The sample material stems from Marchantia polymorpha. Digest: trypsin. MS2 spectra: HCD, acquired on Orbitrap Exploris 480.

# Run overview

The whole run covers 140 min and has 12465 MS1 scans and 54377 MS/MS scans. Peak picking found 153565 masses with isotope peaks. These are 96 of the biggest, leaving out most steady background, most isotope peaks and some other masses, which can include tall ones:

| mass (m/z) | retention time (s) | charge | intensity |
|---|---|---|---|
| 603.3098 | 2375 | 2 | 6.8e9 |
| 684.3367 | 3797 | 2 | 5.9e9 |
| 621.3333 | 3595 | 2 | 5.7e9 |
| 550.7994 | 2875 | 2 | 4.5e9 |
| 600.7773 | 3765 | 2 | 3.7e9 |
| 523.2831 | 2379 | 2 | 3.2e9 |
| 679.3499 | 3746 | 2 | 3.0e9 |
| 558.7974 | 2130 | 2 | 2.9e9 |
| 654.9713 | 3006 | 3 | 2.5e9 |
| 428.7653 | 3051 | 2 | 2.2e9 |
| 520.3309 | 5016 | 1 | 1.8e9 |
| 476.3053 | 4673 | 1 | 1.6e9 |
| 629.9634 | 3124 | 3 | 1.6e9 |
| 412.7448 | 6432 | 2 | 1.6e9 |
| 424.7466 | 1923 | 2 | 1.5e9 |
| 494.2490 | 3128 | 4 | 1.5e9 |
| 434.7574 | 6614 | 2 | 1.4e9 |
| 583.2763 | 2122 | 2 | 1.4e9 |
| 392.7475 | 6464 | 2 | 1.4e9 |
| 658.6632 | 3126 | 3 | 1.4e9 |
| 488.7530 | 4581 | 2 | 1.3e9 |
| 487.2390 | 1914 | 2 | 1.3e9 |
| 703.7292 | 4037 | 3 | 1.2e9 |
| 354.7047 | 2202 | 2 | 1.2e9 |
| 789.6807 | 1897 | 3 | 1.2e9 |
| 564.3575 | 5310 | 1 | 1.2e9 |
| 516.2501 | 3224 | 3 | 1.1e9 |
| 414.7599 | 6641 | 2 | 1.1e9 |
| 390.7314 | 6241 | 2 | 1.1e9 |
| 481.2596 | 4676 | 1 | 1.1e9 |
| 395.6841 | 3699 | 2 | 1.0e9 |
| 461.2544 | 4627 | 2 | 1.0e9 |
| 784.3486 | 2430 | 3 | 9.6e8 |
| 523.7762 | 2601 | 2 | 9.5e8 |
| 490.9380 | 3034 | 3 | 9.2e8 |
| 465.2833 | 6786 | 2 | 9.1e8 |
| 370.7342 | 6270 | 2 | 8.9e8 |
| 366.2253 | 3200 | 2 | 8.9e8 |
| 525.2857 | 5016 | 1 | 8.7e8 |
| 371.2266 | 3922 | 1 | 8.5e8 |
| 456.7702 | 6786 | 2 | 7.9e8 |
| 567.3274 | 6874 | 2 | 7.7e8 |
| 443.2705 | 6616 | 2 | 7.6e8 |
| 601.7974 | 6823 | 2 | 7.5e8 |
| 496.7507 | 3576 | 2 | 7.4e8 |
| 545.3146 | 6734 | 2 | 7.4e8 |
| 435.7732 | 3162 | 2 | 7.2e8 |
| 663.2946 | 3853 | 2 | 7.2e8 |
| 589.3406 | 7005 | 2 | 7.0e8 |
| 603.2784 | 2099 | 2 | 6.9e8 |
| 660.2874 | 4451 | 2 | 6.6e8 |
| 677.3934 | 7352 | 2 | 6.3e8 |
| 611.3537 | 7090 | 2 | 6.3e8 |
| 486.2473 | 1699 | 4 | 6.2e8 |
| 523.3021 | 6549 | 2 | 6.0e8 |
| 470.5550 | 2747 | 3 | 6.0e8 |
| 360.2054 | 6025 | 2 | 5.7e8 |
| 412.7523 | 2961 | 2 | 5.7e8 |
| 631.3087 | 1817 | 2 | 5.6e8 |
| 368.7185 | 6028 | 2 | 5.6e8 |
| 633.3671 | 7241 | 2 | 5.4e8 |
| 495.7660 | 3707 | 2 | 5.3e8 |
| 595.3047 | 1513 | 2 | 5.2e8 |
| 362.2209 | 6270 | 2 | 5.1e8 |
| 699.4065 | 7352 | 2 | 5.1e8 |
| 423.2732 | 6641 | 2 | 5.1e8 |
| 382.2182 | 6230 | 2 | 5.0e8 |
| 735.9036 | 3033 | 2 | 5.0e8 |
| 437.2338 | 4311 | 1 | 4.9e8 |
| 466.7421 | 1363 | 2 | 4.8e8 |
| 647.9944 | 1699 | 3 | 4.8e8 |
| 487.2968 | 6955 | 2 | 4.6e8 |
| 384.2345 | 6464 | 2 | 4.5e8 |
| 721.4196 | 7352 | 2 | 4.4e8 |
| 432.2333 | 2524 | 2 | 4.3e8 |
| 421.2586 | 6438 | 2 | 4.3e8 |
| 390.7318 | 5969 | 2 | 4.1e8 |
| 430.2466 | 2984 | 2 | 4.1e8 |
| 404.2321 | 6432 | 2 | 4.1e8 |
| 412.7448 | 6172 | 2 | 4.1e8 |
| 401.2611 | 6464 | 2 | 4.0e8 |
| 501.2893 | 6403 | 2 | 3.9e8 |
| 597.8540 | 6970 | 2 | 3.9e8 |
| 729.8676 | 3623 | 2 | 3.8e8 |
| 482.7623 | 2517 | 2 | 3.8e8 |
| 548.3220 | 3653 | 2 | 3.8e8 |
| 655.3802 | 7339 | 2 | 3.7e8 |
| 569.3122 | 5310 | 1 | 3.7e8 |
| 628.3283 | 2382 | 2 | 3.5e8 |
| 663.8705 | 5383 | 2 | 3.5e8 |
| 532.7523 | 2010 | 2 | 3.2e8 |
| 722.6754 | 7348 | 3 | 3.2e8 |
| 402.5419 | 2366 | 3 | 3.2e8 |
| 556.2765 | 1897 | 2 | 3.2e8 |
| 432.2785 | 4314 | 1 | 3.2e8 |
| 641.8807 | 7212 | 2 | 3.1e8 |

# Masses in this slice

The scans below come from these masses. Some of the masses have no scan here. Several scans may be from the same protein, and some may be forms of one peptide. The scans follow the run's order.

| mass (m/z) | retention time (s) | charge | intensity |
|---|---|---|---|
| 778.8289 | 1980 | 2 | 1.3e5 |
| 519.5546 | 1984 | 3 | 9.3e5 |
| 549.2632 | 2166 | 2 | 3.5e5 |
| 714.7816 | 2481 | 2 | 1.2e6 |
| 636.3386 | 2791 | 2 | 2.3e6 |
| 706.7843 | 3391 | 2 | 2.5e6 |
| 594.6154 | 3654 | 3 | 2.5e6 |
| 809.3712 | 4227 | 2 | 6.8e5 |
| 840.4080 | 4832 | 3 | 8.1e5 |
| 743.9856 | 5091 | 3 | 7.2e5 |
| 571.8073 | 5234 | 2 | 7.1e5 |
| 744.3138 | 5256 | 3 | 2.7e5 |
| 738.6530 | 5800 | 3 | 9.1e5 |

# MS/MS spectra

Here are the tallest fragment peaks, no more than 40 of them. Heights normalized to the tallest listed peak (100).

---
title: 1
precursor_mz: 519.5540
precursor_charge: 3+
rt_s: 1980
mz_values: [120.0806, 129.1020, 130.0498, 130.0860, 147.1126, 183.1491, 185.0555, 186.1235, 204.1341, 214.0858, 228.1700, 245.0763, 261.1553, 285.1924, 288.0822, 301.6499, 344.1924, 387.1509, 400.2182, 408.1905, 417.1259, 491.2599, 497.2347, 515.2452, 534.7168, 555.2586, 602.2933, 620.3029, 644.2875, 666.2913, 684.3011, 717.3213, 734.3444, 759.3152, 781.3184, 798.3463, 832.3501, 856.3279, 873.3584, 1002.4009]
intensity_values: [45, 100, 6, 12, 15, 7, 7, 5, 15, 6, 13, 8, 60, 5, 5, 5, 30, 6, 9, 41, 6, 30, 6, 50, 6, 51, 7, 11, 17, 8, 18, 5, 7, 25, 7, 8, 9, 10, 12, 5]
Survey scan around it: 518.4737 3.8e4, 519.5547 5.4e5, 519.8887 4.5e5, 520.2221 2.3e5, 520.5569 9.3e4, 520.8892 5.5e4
Explained peaks: 120.0806 -> immonium F | 129.1020 -> y1-18 | 130.0860 -> y1-17 | 147.1126 -> y1 | 186.1235 -> y2-18 | 204.1341 -> y2 | 228.1700 -> b2 | 245.0763 -> internal-DE | 261.1553 -> y3 | 285.1924 -> b3 | 288.0822 -> internal-GDD | 344.1924 -> y4-64 | 387.1509 -> internal-VGDD | 400.2182 -> b4 | 408.1905 -> y4 | 417.1259 -> internal-GDDE | 491.2599 -> y5-64 | 497.2347 -> b5-18 | 515.2452 -> b5 | 555.2586 -> y5 | 620.3029 -> y6-64 | 644.2875 -> b6 | 666.2913 -> y6-18 | 684.3011 -> y6 | 734.3444 -> y7-64 | 759.3152 -> b7 | 781.3184 -> y7-17 | 798.3463 -> y7 | 856.3279 -> b8-17 | 873.3584 -> b8 | 1002.4009 -> b9
Interpretation: KVGDDEDNEFM[Oxidation]GGK (confidence 99%)
Protein: RRM domain-containing protein (AXG93_203s1170, A0A176VK52)

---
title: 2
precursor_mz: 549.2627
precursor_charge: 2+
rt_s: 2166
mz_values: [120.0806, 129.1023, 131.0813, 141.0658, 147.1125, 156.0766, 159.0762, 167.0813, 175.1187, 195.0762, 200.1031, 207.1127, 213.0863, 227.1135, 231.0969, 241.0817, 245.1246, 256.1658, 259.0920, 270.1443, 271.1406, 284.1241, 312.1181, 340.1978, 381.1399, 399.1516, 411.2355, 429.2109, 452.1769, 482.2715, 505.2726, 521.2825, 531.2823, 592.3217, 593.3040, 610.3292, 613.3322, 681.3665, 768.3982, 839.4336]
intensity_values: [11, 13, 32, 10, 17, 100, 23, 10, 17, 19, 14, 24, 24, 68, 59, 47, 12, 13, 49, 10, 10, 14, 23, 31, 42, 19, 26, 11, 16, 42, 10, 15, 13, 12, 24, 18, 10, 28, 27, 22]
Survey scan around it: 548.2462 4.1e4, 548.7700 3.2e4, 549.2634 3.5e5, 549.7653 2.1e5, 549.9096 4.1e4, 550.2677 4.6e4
Explained peaks: 131.0813 -> internal-AS-28 | 141.0658 -> internal-AS-18 | 156.0766 -> y1 | 159.0762 -> internal-AS | 200.1031 -> internal-AQ | 227.1135 -> y2 | 231.0969 -> a2 | 241.0817 -> b2-18 | 256.1658 -> internal-AAL | 259.0920 -> b2 | 271.1406 -> internal-AQA | 312.1181 -> b3-18 | 340.1978 -> y3 | 399.1516 -> b4-18 | 411.2355 -> y4 | 482.2715 -> y5 | 593.3040 -> y6-17 | 610.3292 -> y6 | 681.3665 -> y7 | 768.3982 -> y8 | 839.4336 -> y9
Interpretation: EEASAQAALAH (confidence 99%)
Protein: RRM domain-containing protein (AXG93_203s1170, A0A176VK52)

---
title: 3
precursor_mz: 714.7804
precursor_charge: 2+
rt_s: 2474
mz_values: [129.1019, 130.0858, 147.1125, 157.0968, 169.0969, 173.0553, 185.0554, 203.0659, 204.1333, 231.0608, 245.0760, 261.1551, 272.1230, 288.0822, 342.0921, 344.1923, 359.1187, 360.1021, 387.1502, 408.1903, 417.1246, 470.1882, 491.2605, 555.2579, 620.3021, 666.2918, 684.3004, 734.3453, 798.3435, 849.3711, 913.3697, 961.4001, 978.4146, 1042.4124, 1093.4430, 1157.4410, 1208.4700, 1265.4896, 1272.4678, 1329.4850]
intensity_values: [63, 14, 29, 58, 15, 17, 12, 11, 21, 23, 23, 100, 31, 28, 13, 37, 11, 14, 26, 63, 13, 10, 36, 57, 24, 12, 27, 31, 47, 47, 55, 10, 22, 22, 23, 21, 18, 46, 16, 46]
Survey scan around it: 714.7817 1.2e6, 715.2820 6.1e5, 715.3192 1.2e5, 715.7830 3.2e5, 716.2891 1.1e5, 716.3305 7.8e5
Relative to scan 1, this peptide measures about 128.09 Da lighter. Recurring here: that scan's y1, y2, y3, y4, y5, y6 and y7. Shifted by that mass: that scan's b3 to 157.0968 (b2 here), b4 to 272.1230 (b3 here), b5 to 387.1502 (b4 here).
Explained peaks: 129.1019 -> a2 | 130.0858 -> y1-17 | 147.1125 -> y1 | 157.0968 -> b2 | 173.0553 -> internal-GD | 203.0659 -> internal-DD-28 | 204.1333 -> y2 | 231.0608 -> internal-DD | 245.0760 -> internal-DE | 261.1551 -> y3 | 272.1230 -> b3 | 288.0822 -> internal-GDD | 342.0921 -> internal-DDE-18 | 344.1923 -> y4-64 | 359.1187 -> internal-EDN | 360.1021 -> internal-DDE | 387.1502 -> b4 | 408.1903 -> y4 | 417.1246 -> internal-GDDE | 491.2605 -> y5-64 | 555.2579 -> y5 | 620.3021 -> y6-64 | 666.2918 -> y6-18 | 684.3004 -> y6 | 734.3453 -> y7-64 | 798.3435 -> y7 | 849.3711 -> y8-64 | 913.3697 -> y8 | 978.4146 -> y9-64 | 1042.4124 -> y9 | 1093.4430 -> y10-64 | 1157.4410 -> y10 | 1208.4700 -> y11-64 | 1265.4896 -> y12-64 | 1272.4678 -> y11 | 1329.4850 -> y12
Interpretation: VGDDEDNEFM[Oxidation]GGK (confidence 99%)
Protein: RRM domain-containing protein (AXG93_203s1170, A0A176VK52)

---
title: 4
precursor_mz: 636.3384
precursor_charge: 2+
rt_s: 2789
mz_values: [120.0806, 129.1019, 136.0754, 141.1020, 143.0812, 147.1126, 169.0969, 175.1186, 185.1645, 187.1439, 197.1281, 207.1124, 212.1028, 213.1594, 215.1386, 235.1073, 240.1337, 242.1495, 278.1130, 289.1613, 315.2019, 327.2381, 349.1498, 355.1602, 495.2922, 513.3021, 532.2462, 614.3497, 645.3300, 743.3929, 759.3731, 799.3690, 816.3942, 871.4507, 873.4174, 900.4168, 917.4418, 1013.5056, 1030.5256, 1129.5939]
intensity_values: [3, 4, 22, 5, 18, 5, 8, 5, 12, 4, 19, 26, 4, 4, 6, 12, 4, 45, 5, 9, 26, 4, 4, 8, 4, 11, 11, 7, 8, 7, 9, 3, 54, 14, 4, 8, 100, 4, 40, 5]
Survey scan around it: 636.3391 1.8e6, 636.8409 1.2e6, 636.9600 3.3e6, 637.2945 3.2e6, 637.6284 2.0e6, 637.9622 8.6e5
Explained peaks: 143.0812 -> b2 | 175.1186 -> y1 | 185.1645 -> internal-VI-28 | 187.1439 -> internal-IT-28 | 197.1281 -> internal-IT-18 | 213.1594 -> internal-VI | 215.1386 -> internal-IT | 242.1495 -> b3 | 289.1613 -> y2 | 495.2922 -> b6-18 | 513.3021 -> b6 | 532.2462 -> y4 | 645.3300 -> y5 | 759.3731 -> y6 | 799.3690 -> y7-17 | 816.3942 -> y7 | 900.4168 -> y8-17 | 917.4418 -> y8 | 1013.5056 -> y9-17 | 1030.5256 -> y9 | 1129.5939 -> y10
Interpretation: AAVITGNLNENR (confidence 99%)
Protein: RRM domain-containing protein (AXG93_203s1170, A0A176VK52)
Further peaks fit a co-eluting peptide: AYNPAADSTM[Oxidation]GAETPTPAK (3+), giving 147.1126 -> y1 | 235.1073 -> b2 | 315.2019 -> y3 | 349.1498 -> b3 | 614.3497 -> y6 | 743.3929 -> y7 | 871.4507 -> y9

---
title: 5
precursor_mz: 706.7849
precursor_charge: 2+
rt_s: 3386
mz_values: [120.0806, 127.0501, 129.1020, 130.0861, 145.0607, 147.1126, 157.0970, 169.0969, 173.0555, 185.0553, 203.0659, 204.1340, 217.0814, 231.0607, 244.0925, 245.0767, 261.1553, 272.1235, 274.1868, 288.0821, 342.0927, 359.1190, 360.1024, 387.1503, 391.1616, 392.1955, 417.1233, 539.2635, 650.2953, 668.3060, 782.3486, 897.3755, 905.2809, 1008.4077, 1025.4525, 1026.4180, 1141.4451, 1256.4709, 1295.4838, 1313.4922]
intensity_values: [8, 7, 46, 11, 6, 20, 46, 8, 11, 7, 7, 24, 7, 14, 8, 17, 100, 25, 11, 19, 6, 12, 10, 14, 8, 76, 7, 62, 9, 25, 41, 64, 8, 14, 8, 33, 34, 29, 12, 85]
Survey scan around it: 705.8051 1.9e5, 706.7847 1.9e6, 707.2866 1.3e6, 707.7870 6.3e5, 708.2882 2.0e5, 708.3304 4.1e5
Compared with scan 3, the neutral mass is about 15.99 Da lighter. Recurring here: that scan's b2, b3, b4, y1, y2 and y3. Moved by the same mass: scan 3's y4 to 392.1955, y5 to 539.2635, y6 to 668.3060, y7 to 782.3486, y8 to 897.3755.
Explained peaks: 120.0806 -> immonium F | 129.1020 -> a2 | 130.0861 -> y1-17 | 145.0607 -> internal-GD-28 | 147.1126 -> y1 | 157.0970 -> b2 | 173.0555 -> internal-GD | 203.0659 -> internal-DD-28 | 204.1340 -> y2 | 217.0814 -> internal-DE-28 | 231.0607 -> internal-DD | 244.0925 -> internal-NE | 245.0767 -> internal-DE | 261.1553 -> y3 | 272.1235 -> b3 | 288.0821 -> internal-GDD | 342.0927 -> internal-DDE-18 | 359.1190 -> internal-EDN | 360.1024 -> internal-DDE | 387.1503 -> b4 | 391.1616 -> internal-NEF | 392.1955 -> y4 | 417.1233 -> internal-GDDE | 539.2635 -> y5 | 650.2953 -> y6-18 | 668.3060 -> y6 | 782.3486 -> y7 | 897.3755 -> y8 | 1008.4077 -> y9-18 | 1026.4180 -> y9 | 1141.4451 -> y10 | 1256.4709 -> y11 | 1295.4838 -> y12-18 | 1313.4922 -> y12
Interpretation: VGDDEDNEFMGGK (confidence 99%)
Protein: RRM domain-containing protein (AXG93_203s1170, A0A176VK52)

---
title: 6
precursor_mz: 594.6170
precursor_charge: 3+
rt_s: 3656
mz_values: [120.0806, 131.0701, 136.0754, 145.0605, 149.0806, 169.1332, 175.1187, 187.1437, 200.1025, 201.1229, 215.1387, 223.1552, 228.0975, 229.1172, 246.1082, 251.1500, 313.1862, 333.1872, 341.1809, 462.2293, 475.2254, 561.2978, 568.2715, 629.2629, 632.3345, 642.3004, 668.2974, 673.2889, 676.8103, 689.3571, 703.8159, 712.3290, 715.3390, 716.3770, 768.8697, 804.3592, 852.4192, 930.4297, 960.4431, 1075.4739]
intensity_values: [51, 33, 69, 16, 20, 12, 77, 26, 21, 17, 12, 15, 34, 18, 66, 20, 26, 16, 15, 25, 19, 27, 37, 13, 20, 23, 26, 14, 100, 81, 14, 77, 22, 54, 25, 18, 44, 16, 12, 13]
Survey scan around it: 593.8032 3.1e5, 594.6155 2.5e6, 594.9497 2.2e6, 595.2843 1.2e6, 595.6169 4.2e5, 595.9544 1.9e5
Explained peaks: 120.0806 -> immonium F | 136.0754 -> immonium Y | 175.1187 -> y1 | 201.1229 -> internal-LS | 223.1552 -> a2 | 229.1172 -> internal-VE | 251.1500 -> b2 | 333.1872 -> y3 | 462.2293 -> y4 | 561.2978 -> y5 | 568.2715 -> b5 | 632.3345 -> y6 | 689.3571 -> y7 | 715.3390 -> b6 | 852.4192 -> y8 | 930.4297 -> b8 | 1075.4739 -> b9-18
Interpretation: HLSTEFSQYGAVESAR (confidence 99%)
Protein: RRM domain-containing protein (AXG93_203s1170, A0A176VK52)

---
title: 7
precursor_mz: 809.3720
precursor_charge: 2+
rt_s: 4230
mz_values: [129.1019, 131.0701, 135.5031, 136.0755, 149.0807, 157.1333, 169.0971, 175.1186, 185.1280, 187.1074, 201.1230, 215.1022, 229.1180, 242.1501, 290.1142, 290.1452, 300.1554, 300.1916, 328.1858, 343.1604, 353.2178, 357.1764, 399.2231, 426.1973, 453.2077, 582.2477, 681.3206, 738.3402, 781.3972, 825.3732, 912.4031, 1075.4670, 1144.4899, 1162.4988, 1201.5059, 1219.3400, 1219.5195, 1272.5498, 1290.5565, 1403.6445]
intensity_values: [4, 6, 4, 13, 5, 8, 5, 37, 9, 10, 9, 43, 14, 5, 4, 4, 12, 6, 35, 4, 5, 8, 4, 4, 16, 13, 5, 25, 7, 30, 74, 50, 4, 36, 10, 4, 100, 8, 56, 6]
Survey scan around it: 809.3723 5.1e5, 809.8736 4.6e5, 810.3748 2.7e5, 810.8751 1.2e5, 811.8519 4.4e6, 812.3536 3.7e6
Explained peaks: 136.0755 -> immonium Y | 157.1333 -> internal-LA-28 | 175.1186 -> y1 | 185.1280 -> internal-LA | 187.1074 -> a2 | 201.1230 -> internal-DL-28 | 215.1022 -> b2 | 229.1180 -> internal-DL | 242.1501 -> internal-LAG | 290.1452 -> y2 | 300.1554 -> internal-DLA | 300.1916 -> a3 | 328.1858 -> b3 | 357.1764 -> internal-DLAG | 399.2231 -> b4 | 453.2077 -> y3 | 582.2477 -> y4 | 681.3206 -> y5 | 738.3402 -> y6 | 825.3732 -> y7 | 912.4031 -> y8 | 1075.4670 -> y9 | 1144.4899 -> y10-18 | 1162.4988 -> y10 | 1201.5059 -> y11-18 | 1219.5195 -> y11 | 1272.5498 -> y12-18 | 1290.5565 -> y12 | 1403.6445 -> y13
Interpretation: VDLAGSYSSGVEYDR (confidence 99%)
Protein: RRM domain-containing protein (AXG93_203s1170, A0A176VK52)

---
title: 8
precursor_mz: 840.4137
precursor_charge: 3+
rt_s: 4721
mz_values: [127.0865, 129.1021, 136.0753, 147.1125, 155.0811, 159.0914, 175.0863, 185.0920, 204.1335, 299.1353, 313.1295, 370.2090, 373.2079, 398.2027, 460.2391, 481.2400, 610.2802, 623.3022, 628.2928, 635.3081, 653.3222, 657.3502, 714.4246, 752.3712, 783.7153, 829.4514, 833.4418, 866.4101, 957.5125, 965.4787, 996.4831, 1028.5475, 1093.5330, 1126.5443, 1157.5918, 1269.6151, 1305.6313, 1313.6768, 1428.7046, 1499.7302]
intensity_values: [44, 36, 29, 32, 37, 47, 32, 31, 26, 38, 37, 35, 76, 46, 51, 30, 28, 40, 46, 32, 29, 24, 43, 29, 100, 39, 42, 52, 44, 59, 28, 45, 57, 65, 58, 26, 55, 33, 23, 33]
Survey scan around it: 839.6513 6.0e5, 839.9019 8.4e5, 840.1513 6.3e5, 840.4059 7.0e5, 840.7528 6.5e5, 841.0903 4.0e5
Explained peaks: 129.1021 -> y1-18 | 136.0753 -> immonium Y | 147.1125 -> y1 | 204.1335 -> y2 | 657.3502 -> y13(2+) | 714.4246 -> y7 | 783.7153 -> y22(3+) | 829.4514 -> y8 | 957.5125 -> y9 | 996.4831 -> y19(2+) | 1028.5475 -> y10 | 1126.5443 -> y21(2+) | 1157.5918 -> y11 | 1313.6768 -> y13 | 1428.7046 -> y14 | 1499.7302 -> y15
Interpretation: LGPPYTYEVADGVEAQDGRPSIGK (confidence 99%)
Protein: Long-chain-fatty-acid--CoA ligase (Mp_7g01380, A0AAF6BV11)

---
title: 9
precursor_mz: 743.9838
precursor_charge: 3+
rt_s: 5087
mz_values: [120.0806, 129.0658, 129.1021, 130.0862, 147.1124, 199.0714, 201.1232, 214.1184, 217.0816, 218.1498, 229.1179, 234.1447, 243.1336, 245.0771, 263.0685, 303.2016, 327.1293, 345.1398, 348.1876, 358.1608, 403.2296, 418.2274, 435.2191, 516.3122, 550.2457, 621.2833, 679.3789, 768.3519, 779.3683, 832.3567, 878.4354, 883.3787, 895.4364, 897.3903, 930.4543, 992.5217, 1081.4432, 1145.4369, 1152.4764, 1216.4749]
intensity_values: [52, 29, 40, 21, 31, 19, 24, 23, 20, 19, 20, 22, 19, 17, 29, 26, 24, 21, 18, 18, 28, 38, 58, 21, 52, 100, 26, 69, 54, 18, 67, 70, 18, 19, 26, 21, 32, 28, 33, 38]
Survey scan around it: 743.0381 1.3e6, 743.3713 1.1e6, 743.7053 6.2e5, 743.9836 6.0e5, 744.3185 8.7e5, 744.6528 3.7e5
Explained peaks: 120.0806 -> immonium F | 129.0658 -> b2 | 129.1021 -> y1-18 | 130.0862 -> y1-17 | 147.1124 -> y1 | 199.0714 -> internal-TD-18 | 201.1232 -> internal-DL-28 | 214.1184 -> internal-VGG | 217.0816 -> internal-TD | 229.1179 -> internal-DL | 234.1447 -> y2 | 243.1336 -> internal-LE | 245.0771 -> internal-ED | 263.0685 -> internal-DM[Oxidation] | 327.1293 -> b4-18 | 345.1398 -> b4 | 348.1876 -> y3 | 358.1608 -> internal-DLE | 435.2191 -> y4 | 550.2457 -> y5 | 621.2833 -> y6 | 768.3519 -> y7 | 883.3787 -> y8 | 897.3903 -> b10-18 | 1081.4432 -> y10-64 | 1145.4369 -> y10 | 1152.4764 -> y11-64 | 1216.4749 -> y11
Interpretation: GATDLEDVGGVADM[Oxidation]DFADSNSK (confidence 99%)
Protein: RRM domain-containing protein (AXG93_203s1170, A0A176VK52)

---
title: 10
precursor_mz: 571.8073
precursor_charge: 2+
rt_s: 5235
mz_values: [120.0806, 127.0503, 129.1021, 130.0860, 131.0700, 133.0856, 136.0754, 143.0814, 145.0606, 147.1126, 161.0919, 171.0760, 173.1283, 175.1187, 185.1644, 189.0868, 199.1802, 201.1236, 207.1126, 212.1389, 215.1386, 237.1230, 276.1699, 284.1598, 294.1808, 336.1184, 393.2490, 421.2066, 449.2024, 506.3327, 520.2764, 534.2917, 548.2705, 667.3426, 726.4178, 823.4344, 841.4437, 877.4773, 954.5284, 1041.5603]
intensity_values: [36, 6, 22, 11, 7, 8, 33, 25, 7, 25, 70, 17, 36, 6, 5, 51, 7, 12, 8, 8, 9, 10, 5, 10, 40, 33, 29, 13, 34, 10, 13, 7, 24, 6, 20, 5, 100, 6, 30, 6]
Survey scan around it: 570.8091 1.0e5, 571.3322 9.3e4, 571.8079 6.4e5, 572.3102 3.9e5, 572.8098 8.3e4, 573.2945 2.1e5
Explained peaks: 120.0806 -> immonium F | 129.1021 -> y1-18 | 130.0860 -> y1-17 | 136.0754 -> immonium Y | 147.1126 -> y1 | 161.0919 -> a2 | 171.0760 -> b2-18 | 173.1283 -> internal-SL-28 | 189.0868 -> b2 | 201.1236 -> internal-SL | 276.1699 -> y2-18 | 284.1598 -> b3-18 | 294.1808 -> y2 | 336.1184 -> internal-N[Deamidated]GY | 393.2490 -> y3 | 449.2024 -> internal-LN[Deamidated]GY | 506.3327 -> y4 | 726.4178 -> y6 | 841.4437 -> y7 | 954.5284 -> y8 | 1041.5603 -> y9
Interpretation: TSLN[Deamidated]GYIVFK (confidence 99%)
Protein: RRM domain-containing protein (AXG93_203s1170, A0A176VK52)

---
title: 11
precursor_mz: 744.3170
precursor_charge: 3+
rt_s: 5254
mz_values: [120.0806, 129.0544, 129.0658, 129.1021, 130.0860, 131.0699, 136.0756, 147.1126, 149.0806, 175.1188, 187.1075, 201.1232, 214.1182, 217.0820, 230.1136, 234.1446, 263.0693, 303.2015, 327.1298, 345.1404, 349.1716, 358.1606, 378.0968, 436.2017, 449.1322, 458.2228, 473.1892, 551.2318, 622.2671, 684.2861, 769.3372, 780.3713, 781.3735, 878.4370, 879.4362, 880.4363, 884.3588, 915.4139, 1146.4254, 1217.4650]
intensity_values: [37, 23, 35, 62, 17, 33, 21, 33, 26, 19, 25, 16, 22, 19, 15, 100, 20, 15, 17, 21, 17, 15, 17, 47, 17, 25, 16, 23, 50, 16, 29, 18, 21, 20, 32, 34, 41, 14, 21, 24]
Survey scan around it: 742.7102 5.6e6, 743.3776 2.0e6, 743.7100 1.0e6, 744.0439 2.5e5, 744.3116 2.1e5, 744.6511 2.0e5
Relative to scan 9, the neutral mass is about 1.00 Da heavier. The peaks in common include that scan's b2, b4, y1 and y2. Shifted by that mass: that scan's y5 to 551.2318, y7 to 769.3372, y8 to 884.3588, y10 to 1146.4254, y11 to 1217.4650.
Explained peaks: 120.0806 -> immonium F | 129.0658 -> b2 | 129.1021 -> y1-18 | 130.0860 -> y1-17 | 147.1126 -> y1 | 214.1182 -> internal-VGG | 217.0820 -> internal-TD | 230.1136 -> b3 | 234.1446 -> y2 | 263.0693 -> internal-DM[Oxidation] | 327.1298 -> b4-18 | 345.1404 -> b4 | 349.1716 -> y3 | 358.1606 -> internal-DLE | 378.0968 -> internal-DM[Oxidation]D | 436.2017 -> y4 | 449.1322 -> internal-ADM[Oxidation]D | 458.2228 -> b5 | 473.1892 -> internal-DLED | 551.2318 -> y5 | 622.2671 -> y6 | 684.2861 -> b7-18 | 769.3372 -> y7 | 884.3588 -> y8 | 1146.4254 -> y10 | 1217.4650 -> y11
Interpretation: GATDLEDVGGVADM[Oxidation]DFADSN[Deamidated]SK (confidence 90%)
Protein: RRM domain-containing protein (AXG93_203s1170, A0A176VK52)

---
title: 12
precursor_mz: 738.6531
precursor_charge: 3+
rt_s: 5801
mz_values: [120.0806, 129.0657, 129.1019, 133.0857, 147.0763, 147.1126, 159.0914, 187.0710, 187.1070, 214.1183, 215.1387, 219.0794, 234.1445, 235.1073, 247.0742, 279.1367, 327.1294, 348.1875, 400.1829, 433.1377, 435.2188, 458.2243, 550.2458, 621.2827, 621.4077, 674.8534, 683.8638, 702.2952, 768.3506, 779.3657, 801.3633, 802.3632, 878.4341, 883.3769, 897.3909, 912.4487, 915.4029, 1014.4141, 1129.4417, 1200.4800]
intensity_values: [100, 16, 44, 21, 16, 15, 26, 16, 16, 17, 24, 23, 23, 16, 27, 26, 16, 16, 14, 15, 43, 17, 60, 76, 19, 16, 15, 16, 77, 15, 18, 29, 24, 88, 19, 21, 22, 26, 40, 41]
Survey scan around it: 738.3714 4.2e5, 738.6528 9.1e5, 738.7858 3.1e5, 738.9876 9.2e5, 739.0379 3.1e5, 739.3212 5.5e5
Against scan 9, this peptide measures about 15.99 Da lighter. Recurring here: that scan's y1, y2, y3, y4, y5, y6, y7 and y8. Moved by the same mass: that scan's y10 to 1129.4417, y11 to 1200.4800.
Explained peaks: 120.0806 -> immonium F | 129.0657 -> b2 | 129.1019 -> y1-18 | 147.1126 -> y1 | 187.0710 -> internal-AD | 214.1183 -> internal-VGG | 219.0794 -> internal-DM-28 | 234.1445 -> y2 | 247.0742 -> internal-DM | 327.1294 -> b4-18 | 348.1875 -> y3 | 433.1377 -> internal-ADMD | 435.2188 -> y4 | 458.2243 -> b5 | 550.2458 -> y5 | 621.2827 -> y6 | 702.2952 -> b7 | 768.3506 -> y7 | 801.3633 -> b8 | 883.3769 -> y8 | 897.3909 -> b10-18 | 915.4029 -> b10 | 1014.4141 -> y9 | 1129.4417 -> y10 | 1200.4800 -> y11
Interpretation: GATDLEDVGGVADMDFADSNSK (confidence 99%)
Protein: RRM domain-containing protein (AXG93_203s1170, A0A176VK52)

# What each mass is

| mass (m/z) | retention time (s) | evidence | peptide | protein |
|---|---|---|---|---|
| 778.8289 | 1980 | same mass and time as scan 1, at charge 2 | KVGDDEDNEFM[Oxidation]GGK | RRM domain-containing protein (A0A176VK52) |
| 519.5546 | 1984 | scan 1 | KVGDDEDNEFM[Oxidation]GGK | RRM domain-containing protein (A0A176VK52) |
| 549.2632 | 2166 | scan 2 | EEASAQAALAH | RRM domain-containing protein (A0A176VK52) |
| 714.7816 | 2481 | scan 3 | VGDDEDNEFM[Oxidation]GGK | RRM domain-containing protein (A0A176VK52) |
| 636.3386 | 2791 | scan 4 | AAVITGNLNENR | RRM domain-containing protein (A0A176VK52) |
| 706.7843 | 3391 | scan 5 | VGDDEDNEFMGGK | RRM domain-containing protein (A0A176VK52) |
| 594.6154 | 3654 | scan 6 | HLSTEFSQYGAVESAR | RRM domain-containing protein (A0A176VK52) |
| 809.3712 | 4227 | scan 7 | VDLAGSYSSGVEYDR | RRM domain-containing protein (A0A176VK52) |
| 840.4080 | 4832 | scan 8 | LGPPYTYEVADGVEAQDGRPSIGK | Long-chain-fatty-acid--CoA ligase (A0AAF6BV11) |
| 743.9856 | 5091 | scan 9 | GATDLEDVGGVADM[Oxidation]DFADSNSK | RRM domain-containing protein (A0A176VK52) |
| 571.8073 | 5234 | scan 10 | TSLN[Deamidated]GYIVFK | RRM domain-containing protein (A0A176VK52) |
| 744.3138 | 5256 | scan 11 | GATDLEDVGGVADM[Oxidation]DFADSN[Deamidated]SK | RRM domain-containing protein (A0A176VK52) |
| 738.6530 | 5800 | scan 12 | GATDLEDVGGVADMDFADSNSK | RRM domain-containing protein (A0A176VK52) |

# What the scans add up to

- Scans 1, 2, 3, 4, 5, 6, 7, 9, 10, 11 and 12: 8 peptides of RRM domain-containing protein (AXG93_203s1170, A0A176VK52). These scans cover residues 331-352, 356-369, 404-419, 434-466 and 478-492 of its 697 residues.